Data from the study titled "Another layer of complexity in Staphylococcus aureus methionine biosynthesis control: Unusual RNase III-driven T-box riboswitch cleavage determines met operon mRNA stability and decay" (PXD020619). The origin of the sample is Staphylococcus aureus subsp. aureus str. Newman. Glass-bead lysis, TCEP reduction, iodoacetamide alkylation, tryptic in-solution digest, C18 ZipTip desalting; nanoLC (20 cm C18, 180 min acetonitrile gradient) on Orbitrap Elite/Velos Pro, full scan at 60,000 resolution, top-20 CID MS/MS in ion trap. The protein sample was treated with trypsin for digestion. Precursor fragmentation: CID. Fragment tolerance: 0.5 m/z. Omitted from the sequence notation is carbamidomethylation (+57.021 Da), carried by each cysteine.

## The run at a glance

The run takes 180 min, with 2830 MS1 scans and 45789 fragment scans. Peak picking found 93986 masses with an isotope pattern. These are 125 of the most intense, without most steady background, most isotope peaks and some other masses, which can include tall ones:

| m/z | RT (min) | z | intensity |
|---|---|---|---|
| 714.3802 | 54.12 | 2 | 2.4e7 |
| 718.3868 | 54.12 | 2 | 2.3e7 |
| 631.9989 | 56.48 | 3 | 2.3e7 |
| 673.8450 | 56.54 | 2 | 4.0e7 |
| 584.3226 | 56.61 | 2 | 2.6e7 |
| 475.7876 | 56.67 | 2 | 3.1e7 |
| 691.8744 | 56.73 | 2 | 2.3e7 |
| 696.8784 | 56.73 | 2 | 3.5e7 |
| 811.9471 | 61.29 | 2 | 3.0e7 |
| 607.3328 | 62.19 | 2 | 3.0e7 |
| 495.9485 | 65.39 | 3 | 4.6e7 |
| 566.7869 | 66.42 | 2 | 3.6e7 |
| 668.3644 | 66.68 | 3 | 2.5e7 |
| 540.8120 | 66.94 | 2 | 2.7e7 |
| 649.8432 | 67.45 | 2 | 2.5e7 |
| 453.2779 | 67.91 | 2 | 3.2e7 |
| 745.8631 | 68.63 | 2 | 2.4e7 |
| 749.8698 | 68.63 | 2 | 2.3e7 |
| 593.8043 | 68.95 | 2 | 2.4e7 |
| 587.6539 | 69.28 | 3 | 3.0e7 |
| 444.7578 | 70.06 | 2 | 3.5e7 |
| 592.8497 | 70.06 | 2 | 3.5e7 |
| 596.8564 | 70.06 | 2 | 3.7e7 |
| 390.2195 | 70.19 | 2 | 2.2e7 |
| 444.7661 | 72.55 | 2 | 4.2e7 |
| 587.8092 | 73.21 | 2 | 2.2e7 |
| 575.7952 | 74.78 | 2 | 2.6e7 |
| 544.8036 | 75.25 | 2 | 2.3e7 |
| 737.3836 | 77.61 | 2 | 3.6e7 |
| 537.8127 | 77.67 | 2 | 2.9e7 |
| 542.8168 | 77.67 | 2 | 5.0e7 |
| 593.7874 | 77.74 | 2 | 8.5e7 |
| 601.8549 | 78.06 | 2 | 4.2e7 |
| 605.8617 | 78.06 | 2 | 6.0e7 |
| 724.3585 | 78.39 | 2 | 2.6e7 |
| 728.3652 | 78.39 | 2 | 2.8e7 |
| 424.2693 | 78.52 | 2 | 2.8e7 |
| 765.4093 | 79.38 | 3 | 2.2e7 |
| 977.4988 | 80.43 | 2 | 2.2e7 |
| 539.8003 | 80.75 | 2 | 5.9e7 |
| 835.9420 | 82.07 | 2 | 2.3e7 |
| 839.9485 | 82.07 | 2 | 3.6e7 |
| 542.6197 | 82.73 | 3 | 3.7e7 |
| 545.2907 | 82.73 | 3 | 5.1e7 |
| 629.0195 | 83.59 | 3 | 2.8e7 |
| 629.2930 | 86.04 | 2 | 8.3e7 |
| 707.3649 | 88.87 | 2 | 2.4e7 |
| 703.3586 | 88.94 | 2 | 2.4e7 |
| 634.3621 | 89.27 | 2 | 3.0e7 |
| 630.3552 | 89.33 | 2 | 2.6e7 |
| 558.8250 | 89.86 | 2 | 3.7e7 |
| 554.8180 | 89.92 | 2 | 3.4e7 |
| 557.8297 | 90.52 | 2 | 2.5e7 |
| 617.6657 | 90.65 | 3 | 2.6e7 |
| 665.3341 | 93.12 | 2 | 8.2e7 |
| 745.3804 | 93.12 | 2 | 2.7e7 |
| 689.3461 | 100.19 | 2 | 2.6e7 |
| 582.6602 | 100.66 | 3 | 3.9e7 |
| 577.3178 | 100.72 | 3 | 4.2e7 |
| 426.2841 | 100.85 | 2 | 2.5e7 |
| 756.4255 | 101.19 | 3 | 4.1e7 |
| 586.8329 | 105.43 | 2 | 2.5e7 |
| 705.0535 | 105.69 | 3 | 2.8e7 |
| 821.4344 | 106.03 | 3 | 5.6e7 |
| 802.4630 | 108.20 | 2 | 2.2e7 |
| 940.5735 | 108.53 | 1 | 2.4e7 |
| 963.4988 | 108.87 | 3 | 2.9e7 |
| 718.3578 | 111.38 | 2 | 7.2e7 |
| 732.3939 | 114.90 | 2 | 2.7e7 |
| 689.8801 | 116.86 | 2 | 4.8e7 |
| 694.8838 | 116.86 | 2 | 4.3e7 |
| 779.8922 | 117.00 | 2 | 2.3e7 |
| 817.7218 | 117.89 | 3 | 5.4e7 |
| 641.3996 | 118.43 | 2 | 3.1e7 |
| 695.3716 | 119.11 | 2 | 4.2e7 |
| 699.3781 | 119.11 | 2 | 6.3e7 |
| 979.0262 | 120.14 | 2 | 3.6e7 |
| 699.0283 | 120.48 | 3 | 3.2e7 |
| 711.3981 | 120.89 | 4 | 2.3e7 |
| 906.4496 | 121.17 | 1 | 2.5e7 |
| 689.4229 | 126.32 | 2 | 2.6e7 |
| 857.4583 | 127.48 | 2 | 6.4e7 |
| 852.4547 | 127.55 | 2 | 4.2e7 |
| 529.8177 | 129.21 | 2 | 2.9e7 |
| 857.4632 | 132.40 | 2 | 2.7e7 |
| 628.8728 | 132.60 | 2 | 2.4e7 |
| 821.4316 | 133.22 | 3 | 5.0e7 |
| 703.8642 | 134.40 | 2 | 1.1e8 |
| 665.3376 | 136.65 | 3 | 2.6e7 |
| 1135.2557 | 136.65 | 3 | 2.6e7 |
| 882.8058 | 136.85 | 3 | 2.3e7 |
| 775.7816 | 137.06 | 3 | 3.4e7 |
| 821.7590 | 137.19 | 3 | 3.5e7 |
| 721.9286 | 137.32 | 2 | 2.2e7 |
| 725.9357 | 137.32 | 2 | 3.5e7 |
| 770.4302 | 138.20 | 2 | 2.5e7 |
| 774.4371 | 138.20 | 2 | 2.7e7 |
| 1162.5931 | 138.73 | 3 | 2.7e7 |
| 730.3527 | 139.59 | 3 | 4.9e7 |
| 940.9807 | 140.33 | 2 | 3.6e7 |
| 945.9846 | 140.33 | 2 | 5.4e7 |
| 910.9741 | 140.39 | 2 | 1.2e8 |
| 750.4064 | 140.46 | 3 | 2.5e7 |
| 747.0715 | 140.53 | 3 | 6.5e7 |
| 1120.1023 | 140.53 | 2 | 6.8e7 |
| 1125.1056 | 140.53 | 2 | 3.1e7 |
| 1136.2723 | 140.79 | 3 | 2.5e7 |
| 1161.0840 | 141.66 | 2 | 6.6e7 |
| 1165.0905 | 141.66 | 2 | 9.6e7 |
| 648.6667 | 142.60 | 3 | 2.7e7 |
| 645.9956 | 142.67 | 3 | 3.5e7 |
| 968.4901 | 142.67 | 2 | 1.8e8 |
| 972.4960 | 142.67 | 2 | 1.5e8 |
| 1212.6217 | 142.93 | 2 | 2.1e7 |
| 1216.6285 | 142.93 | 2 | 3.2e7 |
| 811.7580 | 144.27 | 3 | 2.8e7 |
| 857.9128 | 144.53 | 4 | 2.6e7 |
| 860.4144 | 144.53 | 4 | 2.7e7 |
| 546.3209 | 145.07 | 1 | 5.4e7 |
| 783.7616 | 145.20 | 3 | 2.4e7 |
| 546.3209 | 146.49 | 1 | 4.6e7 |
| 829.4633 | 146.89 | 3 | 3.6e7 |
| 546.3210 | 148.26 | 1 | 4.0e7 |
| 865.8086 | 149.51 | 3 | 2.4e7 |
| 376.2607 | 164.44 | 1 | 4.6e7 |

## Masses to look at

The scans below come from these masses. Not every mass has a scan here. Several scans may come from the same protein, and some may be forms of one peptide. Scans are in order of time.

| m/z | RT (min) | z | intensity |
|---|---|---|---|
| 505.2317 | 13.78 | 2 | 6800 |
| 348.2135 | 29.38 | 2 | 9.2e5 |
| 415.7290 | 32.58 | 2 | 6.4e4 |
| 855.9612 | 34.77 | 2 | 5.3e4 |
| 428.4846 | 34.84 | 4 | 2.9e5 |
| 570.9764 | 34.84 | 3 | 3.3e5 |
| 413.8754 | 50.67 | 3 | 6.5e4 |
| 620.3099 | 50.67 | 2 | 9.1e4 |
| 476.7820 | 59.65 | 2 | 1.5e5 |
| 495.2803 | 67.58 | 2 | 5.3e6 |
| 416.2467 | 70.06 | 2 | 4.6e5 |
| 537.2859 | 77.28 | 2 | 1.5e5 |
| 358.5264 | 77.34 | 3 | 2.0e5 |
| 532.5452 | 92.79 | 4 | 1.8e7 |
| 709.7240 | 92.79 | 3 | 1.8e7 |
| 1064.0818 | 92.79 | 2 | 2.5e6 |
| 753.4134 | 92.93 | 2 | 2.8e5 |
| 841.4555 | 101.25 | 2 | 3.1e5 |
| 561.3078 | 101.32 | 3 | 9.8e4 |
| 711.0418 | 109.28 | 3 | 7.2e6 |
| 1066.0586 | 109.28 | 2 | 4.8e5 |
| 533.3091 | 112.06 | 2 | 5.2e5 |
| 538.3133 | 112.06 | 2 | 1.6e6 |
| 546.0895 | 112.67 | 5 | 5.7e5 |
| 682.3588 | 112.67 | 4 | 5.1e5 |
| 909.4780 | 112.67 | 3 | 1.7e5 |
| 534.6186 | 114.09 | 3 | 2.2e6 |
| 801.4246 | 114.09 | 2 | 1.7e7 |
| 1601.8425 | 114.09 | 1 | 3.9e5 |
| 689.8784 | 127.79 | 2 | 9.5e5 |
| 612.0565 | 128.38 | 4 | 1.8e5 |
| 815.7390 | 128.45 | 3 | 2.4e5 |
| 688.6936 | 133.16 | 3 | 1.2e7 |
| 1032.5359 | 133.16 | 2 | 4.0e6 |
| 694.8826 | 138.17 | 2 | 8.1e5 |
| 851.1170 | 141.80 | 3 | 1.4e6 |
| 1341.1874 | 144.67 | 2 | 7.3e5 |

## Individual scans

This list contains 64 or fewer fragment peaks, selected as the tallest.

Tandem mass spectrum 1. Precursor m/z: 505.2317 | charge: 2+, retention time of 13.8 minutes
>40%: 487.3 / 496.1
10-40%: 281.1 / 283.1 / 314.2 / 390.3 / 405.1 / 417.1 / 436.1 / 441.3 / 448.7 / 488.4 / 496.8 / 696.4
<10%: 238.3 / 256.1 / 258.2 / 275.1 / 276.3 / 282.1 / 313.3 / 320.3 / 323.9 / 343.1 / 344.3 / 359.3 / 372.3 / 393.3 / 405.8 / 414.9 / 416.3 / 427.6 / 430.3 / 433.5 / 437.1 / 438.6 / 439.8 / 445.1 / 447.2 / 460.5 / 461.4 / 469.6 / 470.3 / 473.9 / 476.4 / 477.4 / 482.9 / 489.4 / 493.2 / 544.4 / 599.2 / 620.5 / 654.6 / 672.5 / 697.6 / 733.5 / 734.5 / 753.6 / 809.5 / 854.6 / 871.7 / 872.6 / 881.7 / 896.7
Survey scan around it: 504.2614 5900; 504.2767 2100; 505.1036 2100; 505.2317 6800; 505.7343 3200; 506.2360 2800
Call: ISHQDDER(+10) (0.95)
Marked peaks: 496.1 precursor-H2O^2 | 405.1 y_6^2 | 696.4 b_6 | 314.2 y_2 | 448.7 y_7^2 | 672.5 y_5 | 809.5 y_6 | 544.4 y_4 | 697.6 b_6 M+1 | 320.3 b_3-H2O

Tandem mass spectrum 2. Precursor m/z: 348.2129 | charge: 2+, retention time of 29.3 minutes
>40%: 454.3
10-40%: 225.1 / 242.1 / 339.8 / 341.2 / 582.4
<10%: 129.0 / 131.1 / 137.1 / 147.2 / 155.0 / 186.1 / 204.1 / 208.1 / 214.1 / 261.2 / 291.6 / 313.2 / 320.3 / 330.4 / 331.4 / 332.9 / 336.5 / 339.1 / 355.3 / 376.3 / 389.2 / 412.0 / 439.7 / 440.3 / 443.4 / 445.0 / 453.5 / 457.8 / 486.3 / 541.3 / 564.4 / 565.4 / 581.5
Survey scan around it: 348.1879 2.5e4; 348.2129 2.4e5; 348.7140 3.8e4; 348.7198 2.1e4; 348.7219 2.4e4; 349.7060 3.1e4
Call: AVADALK(+8) (0.65); alternatively other (0.35)
Marked peaks: 454.3 y_4 | 242.1 b_3 | 225.1 b_3-NH3 | 541.3 b_6

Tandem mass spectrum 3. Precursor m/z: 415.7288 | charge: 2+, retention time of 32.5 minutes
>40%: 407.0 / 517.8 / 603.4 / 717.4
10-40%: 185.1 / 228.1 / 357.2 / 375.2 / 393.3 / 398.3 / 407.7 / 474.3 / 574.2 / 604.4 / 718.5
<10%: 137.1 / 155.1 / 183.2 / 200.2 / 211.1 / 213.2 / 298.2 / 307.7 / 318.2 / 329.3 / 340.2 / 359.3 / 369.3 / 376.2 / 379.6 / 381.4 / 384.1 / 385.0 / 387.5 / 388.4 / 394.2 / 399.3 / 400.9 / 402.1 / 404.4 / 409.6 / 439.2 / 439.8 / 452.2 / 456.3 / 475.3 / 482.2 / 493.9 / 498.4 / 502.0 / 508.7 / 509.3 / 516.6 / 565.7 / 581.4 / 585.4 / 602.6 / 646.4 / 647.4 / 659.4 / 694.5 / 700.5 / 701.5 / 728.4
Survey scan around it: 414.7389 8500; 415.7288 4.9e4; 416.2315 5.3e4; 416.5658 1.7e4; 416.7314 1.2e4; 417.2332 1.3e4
Call: LNEVGYK(+8) (0.99)
Marked peaks: 407.0 precursor-H2O^2 | 603.4 y_5 | 717.4 y_6 | 375.2 y_3 | 407.7 precursor-NH3^2 | 474.3 y_4 | 228.1 b_2 | 604.4 y_5 M+1 | 357.2 b_3 | 718.5 y_6 M+1 | 456.3 b_4 | 211.1 b_2-NH3 | 439.2 b_4-NH3 | 475.3 y_4 M+1 | 318.2 y_2 | 340.2 b_3-NH3 | 137.1 y_1-H2O | 376.2 y_3 M+1 | 155.1 y_1 | 585.4 y_5-H2O | 200.2 a_2 | 329.3 a_3 | 659.4 b_6-NH3

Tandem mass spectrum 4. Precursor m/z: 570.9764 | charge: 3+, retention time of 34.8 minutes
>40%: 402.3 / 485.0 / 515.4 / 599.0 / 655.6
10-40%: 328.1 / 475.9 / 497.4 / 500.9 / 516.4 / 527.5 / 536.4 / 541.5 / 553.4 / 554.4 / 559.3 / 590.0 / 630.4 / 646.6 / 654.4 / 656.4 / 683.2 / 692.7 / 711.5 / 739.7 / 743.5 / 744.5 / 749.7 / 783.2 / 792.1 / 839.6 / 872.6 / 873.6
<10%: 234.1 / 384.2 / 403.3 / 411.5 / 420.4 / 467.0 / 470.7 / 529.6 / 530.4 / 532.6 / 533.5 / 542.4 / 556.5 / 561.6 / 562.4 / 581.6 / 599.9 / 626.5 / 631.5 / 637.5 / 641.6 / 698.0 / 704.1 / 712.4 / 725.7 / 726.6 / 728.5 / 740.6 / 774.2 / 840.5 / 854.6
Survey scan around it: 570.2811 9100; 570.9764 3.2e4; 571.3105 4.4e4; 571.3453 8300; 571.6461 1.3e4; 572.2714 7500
Call: GRNPQTGKEIDIPASK (0.99)
Marked peaks: 599.0 b_11^2 | 515.4 y_5 | 485.0 b_9^2 | 655.6 b_12^2 | 402.3 y_4 | 553.4 b_5 | 536.4 b_5-NH3 | 743.5 y_7 | 872.6 y_8 | 541.5 b_10^2 | 654.4 b_6 | 630.4 y_6 | 711.5 b_7 | 475.9 b_9-H2O^2 | 739.7 b_14^2 | 590.0 b_11-H2O^2 | 783.2 b_15^2 | 516.4 y_5 M+1 | 839.6 b_8 | 873.6 y_8 M+1 | 744.5 y_7 M+1 | 646.6 b_12-H2O^2 | 692.7 y_13^2 | 500.9 y_9^2 | 749.7 y_14^2 | 497.4 y_5-H2O | 554.4 b_5 M+1 | 403.3 y_4 M+1 | 631.5 y_6 M+1 | 529.6 y_10^2 | 712.4 b_7 M+1 | 420.4 b_8^2 | 234.1 y_2 | 840.5 b_8 M+1 | 854.6 y_8-H2O | 704.1 b_13^2 | 384.2 y_4-H2O

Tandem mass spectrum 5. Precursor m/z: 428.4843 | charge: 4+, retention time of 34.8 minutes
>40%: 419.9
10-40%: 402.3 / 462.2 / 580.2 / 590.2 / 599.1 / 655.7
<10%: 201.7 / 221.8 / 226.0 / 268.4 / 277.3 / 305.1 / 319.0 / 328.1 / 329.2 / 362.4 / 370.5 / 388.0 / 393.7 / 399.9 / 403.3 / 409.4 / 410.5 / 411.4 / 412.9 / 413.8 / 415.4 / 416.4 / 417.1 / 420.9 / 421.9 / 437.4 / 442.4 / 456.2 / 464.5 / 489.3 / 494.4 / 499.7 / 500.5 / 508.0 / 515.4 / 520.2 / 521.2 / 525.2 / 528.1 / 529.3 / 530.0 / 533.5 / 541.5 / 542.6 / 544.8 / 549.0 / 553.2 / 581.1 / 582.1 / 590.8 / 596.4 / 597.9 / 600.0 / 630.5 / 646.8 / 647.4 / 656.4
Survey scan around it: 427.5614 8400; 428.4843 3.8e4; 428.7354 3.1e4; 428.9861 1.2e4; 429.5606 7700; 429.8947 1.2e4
The same neutral mass as scan 4, at another charge and at about the same time. Recurring here: scan 4's b_11^2, b_12^2, y_4 and y_10^2.
Call: GRNPQTGKEIDIPASK (0.99)
Marked peaks: 419.9 b_8^2 | 599.1 b_11^2 | 580.2 y_11^2 | 402.3 y_4 | 462.2 y_13^3 | 655.7 b_12^2 | 590.2 b_11-H2O^2 or b_11-NH3^2 | 201.7 y_4^2 | 529.3 y_10^2 | 403.3 y_4 M+1

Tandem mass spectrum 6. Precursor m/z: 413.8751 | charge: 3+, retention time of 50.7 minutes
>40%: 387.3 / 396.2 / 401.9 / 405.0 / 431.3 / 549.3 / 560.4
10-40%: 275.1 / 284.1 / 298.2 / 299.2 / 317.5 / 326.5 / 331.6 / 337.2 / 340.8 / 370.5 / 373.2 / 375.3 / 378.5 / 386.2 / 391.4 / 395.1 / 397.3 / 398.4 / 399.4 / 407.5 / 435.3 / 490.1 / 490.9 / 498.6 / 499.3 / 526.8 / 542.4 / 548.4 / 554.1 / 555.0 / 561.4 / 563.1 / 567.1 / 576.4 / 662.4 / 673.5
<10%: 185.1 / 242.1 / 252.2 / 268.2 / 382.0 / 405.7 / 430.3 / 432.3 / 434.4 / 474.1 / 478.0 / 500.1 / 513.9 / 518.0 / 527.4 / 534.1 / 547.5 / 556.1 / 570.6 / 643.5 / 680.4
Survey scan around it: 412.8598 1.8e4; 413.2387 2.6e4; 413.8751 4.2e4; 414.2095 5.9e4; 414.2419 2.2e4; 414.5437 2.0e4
Call: EHQGDLEYLK(+8) (0.99)
Marked peaks: 431.3 y_3 | 396.2 b_7-H2O^2 | 560.4 y_4 | 405.0 b_7^2 | 337.2 y_5^2 | 567.1 b_5 | 340.8 b_6^2 | 673.5 y_5 | 561.4 y_4 M+1 | 395.1 b_3 or y_6^2 | 284.1 b_5^2 | 268.2 y_2 | 432.3 y_3 M+1 | 680.4 b_6

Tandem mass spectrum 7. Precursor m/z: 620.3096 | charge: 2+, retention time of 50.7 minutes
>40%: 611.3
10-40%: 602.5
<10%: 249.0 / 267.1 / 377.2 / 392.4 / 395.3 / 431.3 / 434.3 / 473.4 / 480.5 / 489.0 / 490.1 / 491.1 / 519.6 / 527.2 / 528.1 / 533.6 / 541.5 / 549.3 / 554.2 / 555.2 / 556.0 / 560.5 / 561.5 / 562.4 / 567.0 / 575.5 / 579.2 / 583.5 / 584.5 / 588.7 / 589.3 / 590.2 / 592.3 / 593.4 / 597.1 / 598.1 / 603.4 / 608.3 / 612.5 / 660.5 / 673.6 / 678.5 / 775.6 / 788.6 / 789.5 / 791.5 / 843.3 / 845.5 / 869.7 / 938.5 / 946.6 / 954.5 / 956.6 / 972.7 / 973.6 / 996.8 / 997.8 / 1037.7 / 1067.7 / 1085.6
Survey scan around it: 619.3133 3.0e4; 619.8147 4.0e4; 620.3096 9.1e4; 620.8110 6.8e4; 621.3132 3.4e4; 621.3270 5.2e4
Call: EHQGDLEYLK(+8) (0.99)
Marked peaks: 611.3 precursor-H2O^2 | 973.6 y_8 | 845.5 y_7 | 956.6 y_8-NH3 | 560.5 y_4 | 556.0 y_9^2 | 673.6 y_5 | 549.3 b_5-H2O | 788.6 y_6 | 377.2 b_3-H2O | 789.5 y_6 M+1

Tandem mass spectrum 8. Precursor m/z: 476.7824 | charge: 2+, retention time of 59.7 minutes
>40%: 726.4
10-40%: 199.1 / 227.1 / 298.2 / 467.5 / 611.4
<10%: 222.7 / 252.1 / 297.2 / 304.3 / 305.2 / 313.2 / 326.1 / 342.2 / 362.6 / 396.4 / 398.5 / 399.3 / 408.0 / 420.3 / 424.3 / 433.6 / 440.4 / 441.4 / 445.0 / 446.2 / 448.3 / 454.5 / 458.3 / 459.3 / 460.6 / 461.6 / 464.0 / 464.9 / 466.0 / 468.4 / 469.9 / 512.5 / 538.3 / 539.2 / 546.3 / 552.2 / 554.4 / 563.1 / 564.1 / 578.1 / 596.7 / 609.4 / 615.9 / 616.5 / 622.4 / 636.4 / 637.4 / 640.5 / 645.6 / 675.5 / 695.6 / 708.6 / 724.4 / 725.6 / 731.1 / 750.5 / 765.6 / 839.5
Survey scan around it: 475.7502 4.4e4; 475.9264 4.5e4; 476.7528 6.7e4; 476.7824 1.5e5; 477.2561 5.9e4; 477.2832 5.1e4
Call: ILDGLQTGK(+8) (0.99)
Marked peaks: 726.4 y_7 | 467.5 precursor-H2O^2 | 199.1 a_2 | 227.1 b_2 | 611.4 y_6 | 839.5 y_8 | 342.2 b_3 | 441.4 y_4 | 724.4 b_7-NH3 | 640.5 b_6 | 313.2 y_3 | 512.5 b_5 | 554.4 y_5 | 424.3 y_4-NH3 | 622.4 b_6-H2O

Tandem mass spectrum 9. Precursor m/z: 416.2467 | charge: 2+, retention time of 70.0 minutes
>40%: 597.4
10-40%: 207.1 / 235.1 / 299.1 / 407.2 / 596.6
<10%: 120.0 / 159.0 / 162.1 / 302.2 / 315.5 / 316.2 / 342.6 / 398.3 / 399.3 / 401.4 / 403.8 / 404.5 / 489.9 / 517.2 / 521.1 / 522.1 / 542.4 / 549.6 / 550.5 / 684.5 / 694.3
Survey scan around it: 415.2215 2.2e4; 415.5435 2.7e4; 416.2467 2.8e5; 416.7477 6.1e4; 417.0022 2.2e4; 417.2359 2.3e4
Call: FSPVVFK(+8) (0.98)
Marked peaks: 597.4 y_5 | 299.1 y_5^2 | 235.1 b_2 | 407.2 precursor-H2O^2 | 207.1 a_2 | 684.5 y_6 | 401.4 y_3

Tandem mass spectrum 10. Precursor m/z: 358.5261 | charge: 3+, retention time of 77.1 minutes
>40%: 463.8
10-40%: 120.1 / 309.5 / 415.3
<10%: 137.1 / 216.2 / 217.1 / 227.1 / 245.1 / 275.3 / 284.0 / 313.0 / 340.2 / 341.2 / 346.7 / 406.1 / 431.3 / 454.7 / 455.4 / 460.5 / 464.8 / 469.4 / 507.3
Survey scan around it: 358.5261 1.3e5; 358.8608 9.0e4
Call: FPFDK(+8)FEK(+8) (0.99)
Marked peaks: 463.8 y_7^2 | 415.3 y_6^2 | 309.5 y_7^3 | 120.1 Imm-F | 454.7 y_7-H2O^2 | 217.1 a_2 | 245.1 b_2 | 507.3 b_4 | 431.3 y_3

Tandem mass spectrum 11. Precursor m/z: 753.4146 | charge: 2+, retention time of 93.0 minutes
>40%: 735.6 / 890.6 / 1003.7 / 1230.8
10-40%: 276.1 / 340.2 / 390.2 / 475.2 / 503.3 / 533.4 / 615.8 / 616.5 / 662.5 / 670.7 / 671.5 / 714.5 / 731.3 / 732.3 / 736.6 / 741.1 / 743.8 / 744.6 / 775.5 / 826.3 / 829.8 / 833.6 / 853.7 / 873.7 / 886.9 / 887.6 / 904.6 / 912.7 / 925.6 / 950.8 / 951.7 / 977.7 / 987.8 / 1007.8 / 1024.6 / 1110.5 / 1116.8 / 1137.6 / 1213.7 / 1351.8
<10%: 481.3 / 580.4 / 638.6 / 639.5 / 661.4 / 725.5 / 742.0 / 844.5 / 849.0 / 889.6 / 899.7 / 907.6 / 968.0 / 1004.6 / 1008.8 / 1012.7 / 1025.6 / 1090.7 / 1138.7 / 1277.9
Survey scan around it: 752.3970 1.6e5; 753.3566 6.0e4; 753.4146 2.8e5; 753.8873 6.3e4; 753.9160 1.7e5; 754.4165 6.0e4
Call: FQNIIDIEHQLK(+8) (0.99)
Marked peaks: 1003.7 y_8 | 890.6 y_7 | 1230.8 y_10 | 662.5 y_5 | 744.6 precursor-H2O^2 | 775.5 y_6 | 731.3 b_6 | 533.4 y_4 | 1213.7 y_10-NH3 | 390.2 b_3 | 1116.8 y_9 | 276.1 b_2 | 1351.8 b_11 | 503.3 b_4 | 616.5 b_5 | 475.2 a_4 | 1110.5 b_9 | 1004.6 y_8 M+1 | 844.5 b_7

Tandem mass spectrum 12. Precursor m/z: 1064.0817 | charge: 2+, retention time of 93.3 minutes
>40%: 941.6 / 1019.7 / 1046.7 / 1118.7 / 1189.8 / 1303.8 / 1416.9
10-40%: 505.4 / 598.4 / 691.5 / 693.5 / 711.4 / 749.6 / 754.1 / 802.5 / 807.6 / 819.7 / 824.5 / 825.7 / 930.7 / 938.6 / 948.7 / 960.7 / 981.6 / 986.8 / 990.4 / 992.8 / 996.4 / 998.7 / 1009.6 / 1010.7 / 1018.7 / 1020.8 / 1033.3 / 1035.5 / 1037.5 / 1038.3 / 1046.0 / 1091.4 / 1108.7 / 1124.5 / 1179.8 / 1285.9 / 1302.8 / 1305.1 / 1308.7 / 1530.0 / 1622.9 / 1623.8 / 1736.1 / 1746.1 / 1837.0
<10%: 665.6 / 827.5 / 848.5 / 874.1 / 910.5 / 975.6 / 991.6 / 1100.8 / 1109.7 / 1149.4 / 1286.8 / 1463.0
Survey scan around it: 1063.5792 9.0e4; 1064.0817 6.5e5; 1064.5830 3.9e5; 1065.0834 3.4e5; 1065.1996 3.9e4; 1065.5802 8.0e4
Call: MNK(+8)TDLINAVAEQADLTK(+8)K(+8) (0.99)
Marked peaks: 1019.7 y_9 | 1303.8 y_12 | 1416.9 y_13 | 1118.7 y_10 | 1189.8 y_11 | 941.6 y_17^2 | 1108.7 b_10 | 824.5 b_7 | 1746.1 y_16 | 1622.9 b_15 | 1530.0 y_14 | 948.7 y_8 | 938.6 b_8 | 1020.8 y_9 M+1 | 807.6 b_7-NH3 | 1009.6 b_9 | 1179.8 b_11 | 1308.7 b_12 | 691.5 y_6 | 505.4 y_4 | 802.5 y_7-NH3 | 1010.7 b_9 M+1 | 998.7 y_18^2 | 1736.1 b_16 | 693.5 b_6-H2O | 1837.0 b_17 | 598.4 b_5 | 819.7 y_7 | 711.4 b_6 | 1623.8 b_15 M+1 | 1109.7 b_10 M+1

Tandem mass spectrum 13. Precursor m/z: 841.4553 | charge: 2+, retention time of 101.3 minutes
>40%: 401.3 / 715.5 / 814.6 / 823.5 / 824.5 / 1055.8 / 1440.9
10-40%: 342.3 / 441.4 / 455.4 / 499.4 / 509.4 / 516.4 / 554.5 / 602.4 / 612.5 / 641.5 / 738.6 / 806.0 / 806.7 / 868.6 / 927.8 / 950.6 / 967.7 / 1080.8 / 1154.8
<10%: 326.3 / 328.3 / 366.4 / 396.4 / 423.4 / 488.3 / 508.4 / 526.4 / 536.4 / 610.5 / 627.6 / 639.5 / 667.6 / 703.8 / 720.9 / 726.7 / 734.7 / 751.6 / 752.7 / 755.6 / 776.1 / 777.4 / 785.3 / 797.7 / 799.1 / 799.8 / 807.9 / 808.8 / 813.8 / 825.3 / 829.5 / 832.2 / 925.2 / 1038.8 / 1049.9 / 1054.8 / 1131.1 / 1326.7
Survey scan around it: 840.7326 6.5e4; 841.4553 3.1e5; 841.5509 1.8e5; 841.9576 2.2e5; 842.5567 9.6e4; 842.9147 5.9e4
Call: IQNGDVQIVINTMTK(+8) (0.99)
Marked peaks: 814.6 y_7 | 1055.8 y_9 | 1440.9 y_13 | 715.5 y_6 | 602.4 y_5 | 927.8 y_8 | 967.7 b_9 | 1154.8 y_10 | 868.6 b_8 | 950.6 b_9-NH3 | 1080.8 b_10 | 738.6 b_7-NH3 | 776.1 y_14-H2O^2 | 1326.7 y_12 | 720.9 y_13^2 | 627.6 b_6 | 328.3 a_3 | 755.6 b_7 | 797.7 y_7-NH3 | 488.3 y_4 | 610.5 b_6-NH3 | 785.3 y_14^2 | 396.4 b_4-NH3 | 1038.8 y_9-NH3

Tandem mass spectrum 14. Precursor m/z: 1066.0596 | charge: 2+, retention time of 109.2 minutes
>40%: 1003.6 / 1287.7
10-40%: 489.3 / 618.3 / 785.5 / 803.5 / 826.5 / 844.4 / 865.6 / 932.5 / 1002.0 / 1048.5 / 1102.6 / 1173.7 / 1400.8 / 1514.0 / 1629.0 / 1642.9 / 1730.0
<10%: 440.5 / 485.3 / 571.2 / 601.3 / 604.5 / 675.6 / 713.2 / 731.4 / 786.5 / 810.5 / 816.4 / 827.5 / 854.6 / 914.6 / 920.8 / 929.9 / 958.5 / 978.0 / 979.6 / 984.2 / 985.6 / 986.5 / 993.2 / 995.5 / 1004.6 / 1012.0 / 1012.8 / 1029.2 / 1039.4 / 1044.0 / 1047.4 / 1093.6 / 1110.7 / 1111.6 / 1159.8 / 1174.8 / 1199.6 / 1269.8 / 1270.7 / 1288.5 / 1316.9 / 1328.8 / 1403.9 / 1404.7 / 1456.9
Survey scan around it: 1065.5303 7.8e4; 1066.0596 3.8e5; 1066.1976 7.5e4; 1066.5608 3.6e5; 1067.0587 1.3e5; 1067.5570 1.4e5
Call: (ac)-MNKTDLVNAVAEQADLTKK (0.95)
Marked peaks: 1287.7 y_12 | 1003.6 y_9 | 1102.6 y_10 | 1173.7 y_11 | 1642.9 b_15 | 826.5 b_7-H2O | 803.5 y_7 | 932.5 y_8 | 489.3 y_4 | 844.4 b_7 | 785.5 y_7-H2O | 993.2 b_18^2 | 1004.6 y_9 M+1 | 979.6 y_18^2 | 1110.7 b_10-H2O | 985.6 y_9-H2O | 1328.8 b_12 | 1270.7 y_12-NH3 | 1199.6 b_11 | 958.5 b_8 | 1269.8 y_12-H2O | 1456.9 b_13 | 675.6 y_6 | 604.5 y_5 | 1174.8 y_11 M+1

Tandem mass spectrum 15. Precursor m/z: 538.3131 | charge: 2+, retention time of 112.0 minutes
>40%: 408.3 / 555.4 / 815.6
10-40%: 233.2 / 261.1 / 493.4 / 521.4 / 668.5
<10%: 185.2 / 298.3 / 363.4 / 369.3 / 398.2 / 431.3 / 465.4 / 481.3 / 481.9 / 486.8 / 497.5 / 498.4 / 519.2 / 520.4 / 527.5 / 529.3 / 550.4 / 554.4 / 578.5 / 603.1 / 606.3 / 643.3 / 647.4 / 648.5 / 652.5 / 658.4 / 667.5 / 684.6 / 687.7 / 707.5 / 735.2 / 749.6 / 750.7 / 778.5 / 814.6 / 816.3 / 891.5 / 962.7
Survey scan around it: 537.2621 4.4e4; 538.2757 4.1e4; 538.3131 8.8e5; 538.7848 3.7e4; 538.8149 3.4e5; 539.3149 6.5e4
Call: LFFIGEAIR(+10) (0.99)
Marked peaks: 815.6 y_7 | 555.4 y_5 | 408.3 b_3 | 668.5 y_6 | 261.1 b_2 | 233.2 a_2 | 521.4 b_4 | 493.4 a_4 | 529.3 precursor-H2O^2 | 498.4 y_4 | 578.5 b_5 | 778.5 b_7 | 962.7 y_8 | 369.3 y_3 | 891.5 b_8 | 298.3 y_2 | 481.9 y_8^2 | 707.5 b_6

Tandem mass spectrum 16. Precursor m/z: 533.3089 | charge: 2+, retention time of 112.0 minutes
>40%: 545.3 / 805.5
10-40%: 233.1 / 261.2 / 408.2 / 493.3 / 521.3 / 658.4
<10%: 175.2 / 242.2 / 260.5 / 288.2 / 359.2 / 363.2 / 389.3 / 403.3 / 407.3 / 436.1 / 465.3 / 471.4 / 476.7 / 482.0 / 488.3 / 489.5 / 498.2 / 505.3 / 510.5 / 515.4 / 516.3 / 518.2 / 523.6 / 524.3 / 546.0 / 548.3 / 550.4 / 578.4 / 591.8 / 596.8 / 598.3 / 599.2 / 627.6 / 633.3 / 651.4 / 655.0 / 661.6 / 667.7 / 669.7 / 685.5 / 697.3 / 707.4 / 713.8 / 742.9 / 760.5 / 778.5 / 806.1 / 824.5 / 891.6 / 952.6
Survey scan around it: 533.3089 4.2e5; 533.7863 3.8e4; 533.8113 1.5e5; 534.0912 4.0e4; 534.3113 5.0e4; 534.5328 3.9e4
Relative to scan 15, this peptide measures about 10.01 Da lighter. Recurring here: scan 15's b_2, b_3, b_4, b_5, b_6, b_7 and b_8. Moved by the same mass: scan 15's y_2 to 288.2, y_3 to 359.2, y_4 to 488.3, y_5 to 545.3, y_6 to 658.4.
Call: LFFIGEAIR (0.99)
Marked peaks: 805.5 y_7 | 545.3 y_5 | 658.4 y_6 | 233.1 a_2 | 408.2 b_3 | 261.2 b_2 | 521.3 b_4 | 493.3 a_4 | 488.3 y_4 | 403.3 y_7^2 | 359.2 y_3 | 578.4 b_5 | 524.3 precursor-H2O^2 | 891.6 b_8 | 707.4 b_6 | 952.6 y_8 | 778.5 b_7 | 288.2 y_2

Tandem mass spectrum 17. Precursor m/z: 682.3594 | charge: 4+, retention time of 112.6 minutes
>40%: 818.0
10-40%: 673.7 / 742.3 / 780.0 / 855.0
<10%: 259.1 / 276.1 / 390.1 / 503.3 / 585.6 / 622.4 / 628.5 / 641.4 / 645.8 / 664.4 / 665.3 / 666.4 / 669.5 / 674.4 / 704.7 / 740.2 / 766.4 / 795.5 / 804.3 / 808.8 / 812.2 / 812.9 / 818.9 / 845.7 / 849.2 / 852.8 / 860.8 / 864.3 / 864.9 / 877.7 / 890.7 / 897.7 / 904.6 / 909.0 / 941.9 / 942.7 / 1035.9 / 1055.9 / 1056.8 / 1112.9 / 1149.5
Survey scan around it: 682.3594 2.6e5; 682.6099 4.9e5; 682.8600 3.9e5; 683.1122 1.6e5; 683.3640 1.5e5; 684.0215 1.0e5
Call: FQNIIDIEHQLK(+8)EHQGDLEYLK(+8) (0.99)
Marked peaks: 818.0 y_20^3 | 742.3 y_18^3 | 780.0 y_19^3 | 673.7 y_5 | 666.4 y_16^3 | 860.8 y_21^3 | 704.7 y_17^3 | 1112.9 y_18^2

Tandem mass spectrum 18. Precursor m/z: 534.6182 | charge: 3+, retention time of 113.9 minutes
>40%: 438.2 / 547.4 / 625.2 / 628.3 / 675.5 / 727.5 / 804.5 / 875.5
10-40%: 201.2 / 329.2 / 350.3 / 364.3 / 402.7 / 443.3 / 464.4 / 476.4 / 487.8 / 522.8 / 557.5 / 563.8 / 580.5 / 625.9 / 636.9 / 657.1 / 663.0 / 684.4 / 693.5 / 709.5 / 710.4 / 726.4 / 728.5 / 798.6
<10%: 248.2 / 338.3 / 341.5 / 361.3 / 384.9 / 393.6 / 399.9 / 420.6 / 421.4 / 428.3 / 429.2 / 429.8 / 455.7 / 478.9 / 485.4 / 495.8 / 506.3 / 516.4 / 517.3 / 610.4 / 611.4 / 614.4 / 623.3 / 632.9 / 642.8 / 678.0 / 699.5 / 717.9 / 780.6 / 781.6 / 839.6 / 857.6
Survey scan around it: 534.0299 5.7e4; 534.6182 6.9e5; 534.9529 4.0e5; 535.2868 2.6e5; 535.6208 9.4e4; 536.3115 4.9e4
Call: TDLINAVAEQADLTK (0.99)
Marked peaks: 628.3 b_6 | 875.5 y_8 | 727.5 b_7 | 675.5 y_6 | 438.2 y_8^2 | 547.4 y_5 | 804.5 y_7 | 476.4 y_4 | 563.8 b_11^2 | 487.8 y_9^2 | 693.5 y_13^2 | 580.5 y_11^2 | 798.6 b_8 | 364.3 b_7^2 | 402.7 y_7^2 | 557.5 b_5 | 443.3 b_4 | 464.4 b_9^2 | 636.9 y_12^2 | 399.9 b_8^2 | 678.0 b_13^2 | 610.4 b_6-H2O | 780.6 b_8-H2O | 361.3 y_3 | 338.3 y_6^2 | 248.2 y_2 | 478.9 y_9-H2O^2

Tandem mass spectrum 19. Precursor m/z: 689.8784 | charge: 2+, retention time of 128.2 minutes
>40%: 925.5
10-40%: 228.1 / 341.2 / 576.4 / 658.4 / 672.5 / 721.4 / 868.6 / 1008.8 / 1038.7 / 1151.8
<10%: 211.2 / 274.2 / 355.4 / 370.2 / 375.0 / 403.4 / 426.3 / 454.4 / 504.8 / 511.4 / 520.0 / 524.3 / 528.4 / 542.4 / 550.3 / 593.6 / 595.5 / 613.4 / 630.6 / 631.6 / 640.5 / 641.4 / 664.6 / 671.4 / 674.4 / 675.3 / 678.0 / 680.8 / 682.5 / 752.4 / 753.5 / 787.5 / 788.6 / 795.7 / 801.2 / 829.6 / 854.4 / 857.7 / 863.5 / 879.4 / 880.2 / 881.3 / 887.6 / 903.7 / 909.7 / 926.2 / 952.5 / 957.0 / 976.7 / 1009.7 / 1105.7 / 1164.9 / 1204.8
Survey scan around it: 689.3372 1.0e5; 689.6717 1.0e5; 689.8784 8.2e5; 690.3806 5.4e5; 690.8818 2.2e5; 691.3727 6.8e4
Call: VQLIGFGNFEVR (0.99)
Marked peaks: 925.5 y_8 | 1038.7 y_9 | 1151.8 y_10 | 721.4 y_6 | 341.2 b_3 | 868.6 y_7 | 658.4 b_6 | 228.1 b_2 | 576.4 y_10^2 | 454.4 b_4 | 511.4 b_5 | 403.4 y_3 | 550.3 y_4 | 1105.7 b_10 | 664.6 y_5 | 976.7 b_9 | 1204.8 b_11 | 520.0 y_9^2 | 829.6 b_8 | 211.2 b_2-NH3 | 274.2 y_2

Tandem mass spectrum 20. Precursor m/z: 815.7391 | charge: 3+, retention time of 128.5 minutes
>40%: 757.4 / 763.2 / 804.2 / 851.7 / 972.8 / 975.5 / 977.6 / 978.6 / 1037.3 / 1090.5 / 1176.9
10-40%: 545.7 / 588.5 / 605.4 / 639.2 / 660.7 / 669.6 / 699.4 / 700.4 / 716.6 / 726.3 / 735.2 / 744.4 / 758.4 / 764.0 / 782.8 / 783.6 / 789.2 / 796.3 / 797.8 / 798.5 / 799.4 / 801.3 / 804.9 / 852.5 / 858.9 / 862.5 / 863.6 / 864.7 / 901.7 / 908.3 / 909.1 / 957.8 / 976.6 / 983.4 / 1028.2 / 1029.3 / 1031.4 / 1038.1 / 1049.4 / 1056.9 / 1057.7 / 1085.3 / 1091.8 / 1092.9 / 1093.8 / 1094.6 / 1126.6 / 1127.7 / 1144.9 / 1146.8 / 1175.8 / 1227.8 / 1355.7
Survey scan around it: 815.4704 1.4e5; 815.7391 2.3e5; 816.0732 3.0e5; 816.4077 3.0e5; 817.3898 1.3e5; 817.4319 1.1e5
Call: GTTLEEIHNMTQIDYFFLHK(+8) (0.99)
Marked peaks: 1037.3 y_16^2 | 977.6 y_7 | 763.2 y_18^3 | 851.7 y_13^2 | 978.6 y_7 M+1 | 972.8 y_15^2 | 1090.5 y_8 | 862.5 y_6 | 669.6 b_12-H2O^2 | 1093.8 y_17^2 | 908.3 y_14^2 | 660.7 y_10^2 | 699.4 y_5 | 1355.7 b_12 | 744.4 b_7 | 735.2 b_13^2 | 863.6 y_6 M+1 | 1227.8 b_11 | 1126.6 b_10

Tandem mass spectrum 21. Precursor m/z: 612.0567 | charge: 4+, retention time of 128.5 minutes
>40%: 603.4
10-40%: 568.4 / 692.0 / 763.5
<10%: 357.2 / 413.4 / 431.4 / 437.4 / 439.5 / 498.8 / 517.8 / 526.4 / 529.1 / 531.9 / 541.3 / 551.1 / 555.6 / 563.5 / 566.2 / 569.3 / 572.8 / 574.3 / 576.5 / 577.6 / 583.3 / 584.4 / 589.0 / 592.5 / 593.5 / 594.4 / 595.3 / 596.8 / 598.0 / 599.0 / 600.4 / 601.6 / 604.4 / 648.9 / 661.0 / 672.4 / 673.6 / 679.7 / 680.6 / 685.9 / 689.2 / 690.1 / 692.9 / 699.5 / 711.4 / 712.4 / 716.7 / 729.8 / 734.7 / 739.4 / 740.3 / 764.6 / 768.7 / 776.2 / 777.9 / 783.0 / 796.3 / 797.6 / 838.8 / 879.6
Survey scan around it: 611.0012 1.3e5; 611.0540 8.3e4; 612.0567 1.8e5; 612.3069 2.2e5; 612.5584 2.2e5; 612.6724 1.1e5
Call: GTTLEEIHNMTQIDYFFLHK(+8) (0.99)
Marked peaks: 603.4 a_6 | 568.4 y_13^3 | 763.5 y_18^3 | 692.0 y_16^3

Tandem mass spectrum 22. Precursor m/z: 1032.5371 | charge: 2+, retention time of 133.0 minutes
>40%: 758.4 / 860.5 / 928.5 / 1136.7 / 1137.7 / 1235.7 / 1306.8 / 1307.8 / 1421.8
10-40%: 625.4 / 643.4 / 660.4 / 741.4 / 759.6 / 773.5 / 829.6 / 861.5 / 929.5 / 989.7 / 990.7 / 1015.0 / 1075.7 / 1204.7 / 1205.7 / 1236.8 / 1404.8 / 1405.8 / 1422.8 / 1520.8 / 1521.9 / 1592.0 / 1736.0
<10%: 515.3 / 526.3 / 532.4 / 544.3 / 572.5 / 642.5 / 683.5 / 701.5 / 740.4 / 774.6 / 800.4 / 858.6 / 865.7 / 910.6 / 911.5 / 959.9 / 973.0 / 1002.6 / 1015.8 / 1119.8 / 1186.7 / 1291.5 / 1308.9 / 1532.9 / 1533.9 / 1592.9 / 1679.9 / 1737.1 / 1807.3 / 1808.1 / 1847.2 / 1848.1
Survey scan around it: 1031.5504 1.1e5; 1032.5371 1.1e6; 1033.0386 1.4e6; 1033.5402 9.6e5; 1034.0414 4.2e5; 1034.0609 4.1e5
Call: KEAGSAVDAVFESIQNSLAK (0.99)
Marked peaks: 1136.7 y_10 | 1306.8 y_12 | 928.5 b_10 | 1421.8 y_13 | 758.4 b_8 | 860.5 y_8 | 1137.7 y_10 M+1 | 1235.7 y_11 | 1307.8 y_12 M+1 | 989.7 y_9 | 1422.8 y_13 M+1 | 1204.7 b_12 | 643.4 b_7 | 1236.8 y_11 M+1 | 861.5 y_8 M+1 | 1520.8 y_14 | 1521.9 y_14 M+1 | 1075.7 b_11 | 1205.7 b_12 M+1 | 660.4 y_6 | 773.5 y_7 | 1404.8 b_14 | 990.7 y_9 M+1 | 929.5 b_10 M+1 | 829.6 b_9 | 1592.0 y_15 | 1405.8 b_14 M+1 | 1736.0 y_17 | 759.6 b_8 M+1 | 625.4 b_7-H2O | 741.4 b_8-NH3 | 544.3 b_6 | 532.4 y_5 | 910.6 b_10-H2O | 740.4 b_8-H2O | 1592.9 y_15 M+1 | 526.3 b_6-H2O | 515.3 y_5-NH3 | 1848.1 b_18 M+1 | 1532.9 b_15 | 1186.7 b_12-H2O | 1737.1 y_17 M+1 | 642.5 y_6-H2O | 1847.2 b_18 | 774.6 y_7 M+1

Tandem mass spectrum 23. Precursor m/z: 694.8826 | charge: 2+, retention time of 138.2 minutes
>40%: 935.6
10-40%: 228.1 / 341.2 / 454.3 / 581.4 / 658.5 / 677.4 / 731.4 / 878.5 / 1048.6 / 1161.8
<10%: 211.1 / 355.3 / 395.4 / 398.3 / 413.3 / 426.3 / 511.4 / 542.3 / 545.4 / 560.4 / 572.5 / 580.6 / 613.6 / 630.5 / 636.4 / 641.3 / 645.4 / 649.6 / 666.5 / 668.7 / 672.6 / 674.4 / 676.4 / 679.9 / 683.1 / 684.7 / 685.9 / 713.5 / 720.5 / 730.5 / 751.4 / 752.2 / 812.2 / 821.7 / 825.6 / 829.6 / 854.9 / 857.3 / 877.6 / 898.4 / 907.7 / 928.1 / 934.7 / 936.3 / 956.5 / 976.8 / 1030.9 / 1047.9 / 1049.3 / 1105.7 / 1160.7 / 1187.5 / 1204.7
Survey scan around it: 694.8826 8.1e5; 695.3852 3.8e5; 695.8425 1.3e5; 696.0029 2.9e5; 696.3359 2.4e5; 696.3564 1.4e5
Against scan 19, the neutral mass is about 10.01 Da heavier. The peaks in common include scan 19's b_2, b_3, b_4, b_5, b_6, b_10 and b_11. Moved by the same mass: scan 19's y_3 to 413.3, y_4 to 560.4, y_5 to 674.4, y_6 to 731.4, y_7 to 878.5.
Call: VQLIGFGNFEVR(+10) (0.99)
Marked peaks: 935.6 y_8 | 1161.8 y_10 | 731.4 y_6 | 1048.6 y_9 | 341.2 b_3 | 878.5 y_7 | 581.4 y_10^2 | 658.5 b_6 | 228.1 b_2 | 454.3 b_4 | 685.9 precursor-H2O^2 | 674.4 y_5 | 426.3 a_4 | 645.4 y_11^2 | 1204.7 b_11 | 511.4 b_5 | 542.3 y_4-H2O | 560.4 y_4 | 413.3 y_3 | 211.1 b_2-NH3 | 1105.7 b_10

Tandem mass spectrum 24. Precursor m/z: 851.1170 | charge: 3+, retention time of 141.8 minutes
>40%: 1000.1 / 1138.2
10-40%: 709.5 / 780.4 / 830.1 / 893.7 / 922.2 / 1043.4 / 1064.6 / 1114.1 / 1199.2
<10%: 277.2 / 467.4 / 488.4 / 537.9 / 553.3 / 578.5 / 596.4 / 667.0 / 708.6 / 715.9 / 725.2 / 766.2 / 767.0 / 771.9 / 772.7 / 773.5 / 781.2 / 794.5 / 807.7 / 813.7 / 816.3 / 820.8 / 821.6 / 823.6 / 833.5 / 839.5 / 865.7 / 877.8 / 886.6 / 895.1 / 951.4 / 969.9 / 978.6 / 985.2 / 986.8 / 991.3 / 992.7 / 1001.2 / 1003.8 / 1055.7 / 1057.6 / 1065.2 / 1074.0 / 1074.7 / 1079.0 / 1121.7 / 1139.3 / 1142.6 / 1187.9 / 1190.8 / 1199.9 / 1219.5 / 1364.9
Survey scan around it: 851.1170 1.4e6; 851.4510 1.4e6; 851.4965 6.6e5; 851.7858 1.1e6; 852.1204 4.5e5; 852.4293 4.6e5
Call: LYFEPLTEEDVMNIINLEK(+8)PK(+8) (0.90)
Marked peaks: 1138.2 y_19^2 | 1000.1 y_17^2 | 780.4 y_13^2 | 1064.6 y_18^2 | 1199.2 b_20^2 | 667.0 y_17^3 | 951.4 y_16^2 | 277.2 b_2 | 895.1 y_15^2 | 553.3 b_4

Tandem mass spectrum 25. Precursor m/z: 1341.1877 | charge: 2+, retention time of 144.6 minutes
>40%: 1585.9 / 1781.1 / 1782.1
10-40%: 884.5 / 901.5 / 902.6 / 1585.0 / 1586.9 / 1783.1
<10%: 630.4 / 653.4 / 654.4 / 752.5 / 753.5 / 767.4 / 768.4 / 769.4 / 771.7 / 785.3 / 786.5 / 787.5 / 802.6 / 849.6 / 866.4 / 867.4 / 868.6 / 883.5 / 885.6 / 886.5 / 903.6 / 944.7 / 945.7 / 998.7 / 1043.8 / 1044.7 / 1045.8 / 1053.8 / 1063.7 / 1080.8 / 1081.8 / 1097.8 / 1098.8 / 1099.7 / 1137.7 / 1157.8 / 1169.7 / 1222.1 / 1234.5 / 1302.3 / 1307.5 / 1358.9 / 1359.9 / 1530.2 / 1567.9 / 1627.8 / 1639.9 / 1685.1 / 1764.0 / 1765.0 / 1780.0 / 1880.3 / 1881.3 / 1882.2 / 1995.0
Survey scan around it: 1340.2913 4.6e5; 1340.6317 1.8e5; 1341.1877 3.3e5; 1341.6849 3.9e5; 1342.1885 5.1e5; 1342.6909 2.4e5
Call: TLMNDLNVPVPESDIVNTVEQAFK(+8) (0.90)
Marked peaks: 1781.1 y_16 | 1585.0 y_14 | 901.5 b_8 | 884.5 b_8-NH3 | 902.6 b_8 M+1 | 1097.8 b_10 | 883.5 b_8-H2O | 885.6 b_8-NH3 M+1 | 1098.8 b_10 M+1 | 1080.8 b_10-NH3 | 944.7 y_8 | 1043.8 y_9 | 1081.8 b_10-NH3 M+1 | 1764.0 y_16-NH3 | 1765.0 y_16-NH3 M+1 | 998.7 b_9 | 1359.9 y_12 M+1 | 630.4 y_5 | 1234.5 y_22^2 | 1567.9 y_14-NH3 | 802.6 b_7 | 1358.9 y_12

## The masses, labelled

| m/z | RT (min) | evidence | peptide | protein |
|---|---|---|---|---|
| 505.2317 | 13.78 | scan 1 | ISHQDDER(+10) | carB |
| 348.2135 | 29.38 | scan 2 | AVADALK(+8) (uncertain) | Dihydrolipoamide acetyltransferase component of pyruvate dehydrogenase complex (A0A0H3K8P0), if the peptide is right |
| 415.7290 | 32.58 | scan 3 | LNEVGYK(+8) | carB |
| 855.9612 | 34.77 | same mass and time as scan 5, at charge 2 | GRNPQTGKEIDIPASK | hup |
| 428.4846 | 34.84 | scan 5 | GRNPQTGKEIDIPASK | hup |
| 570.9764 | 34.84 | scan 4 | GRNPQTGKEIDIPASK | hup |
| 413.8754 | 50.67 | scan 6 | EHQGDLEYLK(+8) | carB |
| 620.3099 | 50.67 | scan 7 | EHQGDLEYLK(+8) | carB |
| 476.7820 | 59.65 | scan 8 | ILDGLQTGK(+8) | Dihydrolipoamide acetyltransferase component of pyruvate dehydrogenase complex (A0A0H3K8P0) |
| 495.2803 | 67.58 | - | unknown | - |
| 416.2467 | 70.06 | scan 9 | FSPVVFK(+8) | Dihydrolipoamide acetyltransferase component of pyruvate dehydrogenase complex (A0A0H3K8P0) |
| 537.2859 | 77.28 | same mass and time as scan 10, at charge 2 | FPFDK(+8)FEK(+8) | carB |
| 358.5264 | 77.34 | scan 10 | FPFDK(+8)FEK(+8) | carB |
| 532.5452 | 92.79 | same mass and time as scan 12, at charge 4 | MNK(+8)TDLINAVAEQADLTK(+8)K(+8) | hup |
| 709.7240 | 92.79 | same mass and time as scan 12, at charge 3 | MNK(+8)TDLINAVAEQADLTK(+8)K(+8) | hup |
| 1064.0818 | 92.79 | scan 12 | MNK(+8)TDLINAVAEQADLTK(+8)K(+8) | hup |
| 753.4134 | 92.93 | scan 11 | FQNIIDIEHQLK(+8) | carB |
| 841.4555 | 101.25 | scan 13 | IQNGDVQIVINTMTK(+8) | carB |
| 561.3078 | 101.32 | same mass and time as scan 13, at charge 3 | IQNGDVQIVINTMTK(+8) | carB |
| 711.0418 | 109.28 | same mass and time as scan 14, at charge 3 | (ac)-MNKTDLVNAVAEQADLTKK | a variant or close relative of hup |
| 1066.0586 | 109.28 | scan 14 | (ac)-MNKTDLVNAVAEQADLTKK | a variant or close relative of hup |
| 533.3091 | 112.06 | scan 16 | LFFIGEAIR | carB |
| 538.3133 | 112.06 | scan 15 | LFFIGEAIR(+10) | carB |
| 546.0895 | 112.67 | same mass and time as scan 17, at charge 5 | FQNIIDIEHQLK(+8)EHQGDLEYLK(+8) | carB |
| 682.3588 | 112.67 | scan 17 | FQNIIDIEHQLK(+8)EHQGDLEYLK(+8) | carB |
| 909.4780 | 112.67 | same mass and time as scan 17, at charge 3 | FQNIIDIEHQLK(+8)EHQGDLEYLK(+8) | carB |
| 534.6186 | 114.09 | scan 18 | TDLINAVAEQADLTK | hup |
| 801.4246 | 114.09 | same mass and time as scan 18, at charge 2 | TDLINAVAEQADLTK | hup |
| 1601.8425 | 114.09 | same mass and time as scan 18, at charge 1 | TDLINAVAEQADLTK | hup |
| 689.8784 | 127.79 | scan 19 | VQLIGFGNFEVR | hup |
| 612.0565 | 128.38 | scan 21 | GTTLEEIHNMTQIDYFFLHK(+8) | carB |
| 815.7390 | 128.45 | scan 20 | GTTLEEIHNMTQIDYFFLHK(+8) | carB |
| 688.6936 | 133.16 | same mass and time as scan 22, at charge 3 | KEAGSAVDAVFESIQNSLAK | hup |
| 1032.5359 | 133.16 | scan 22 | KEAGSAVDAVFESIQNSLAK | hup |
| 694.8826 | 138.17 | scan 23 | VQLIGFGNFEVR(+10) | hup |
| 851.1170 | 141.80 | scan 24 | LYFEPLTEEDVMNIINLEK(+8)PK(+8) | carB |
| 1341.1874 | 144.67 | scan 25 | TLMNDLNVPVPESDIVNTVEQAFK(+8) | carB |

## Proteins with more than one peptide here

- Scans 1, 3, 6, 7, 10, 11, 13, 15, 16, 17, 20, 21, 24 and 25: 11 peptides of Carbamoyl phosphate synthase large chain (carB, A6QGA4). These scans cover residues 134-157, 360-367, 424-440, 442-483, 608-628, 957-963 and 997-1011 of its 1057 residues.
- Scans 4, 5, 12, 14, 18, 19, 22 and 23: 6 peptides of DNA-binding protein HU (hup, Q99U17) or of its close relatives.
- Scans 8 and 9: 2 peptides of Dihydrolipoamide acetyltransferase component of pyruvate dehydrogenase complex (NWMN_1421, A0A0H3K8P0). These scans cover residues 124-130 and 396-404 of its 424 residues. Scan 2 may belong here too.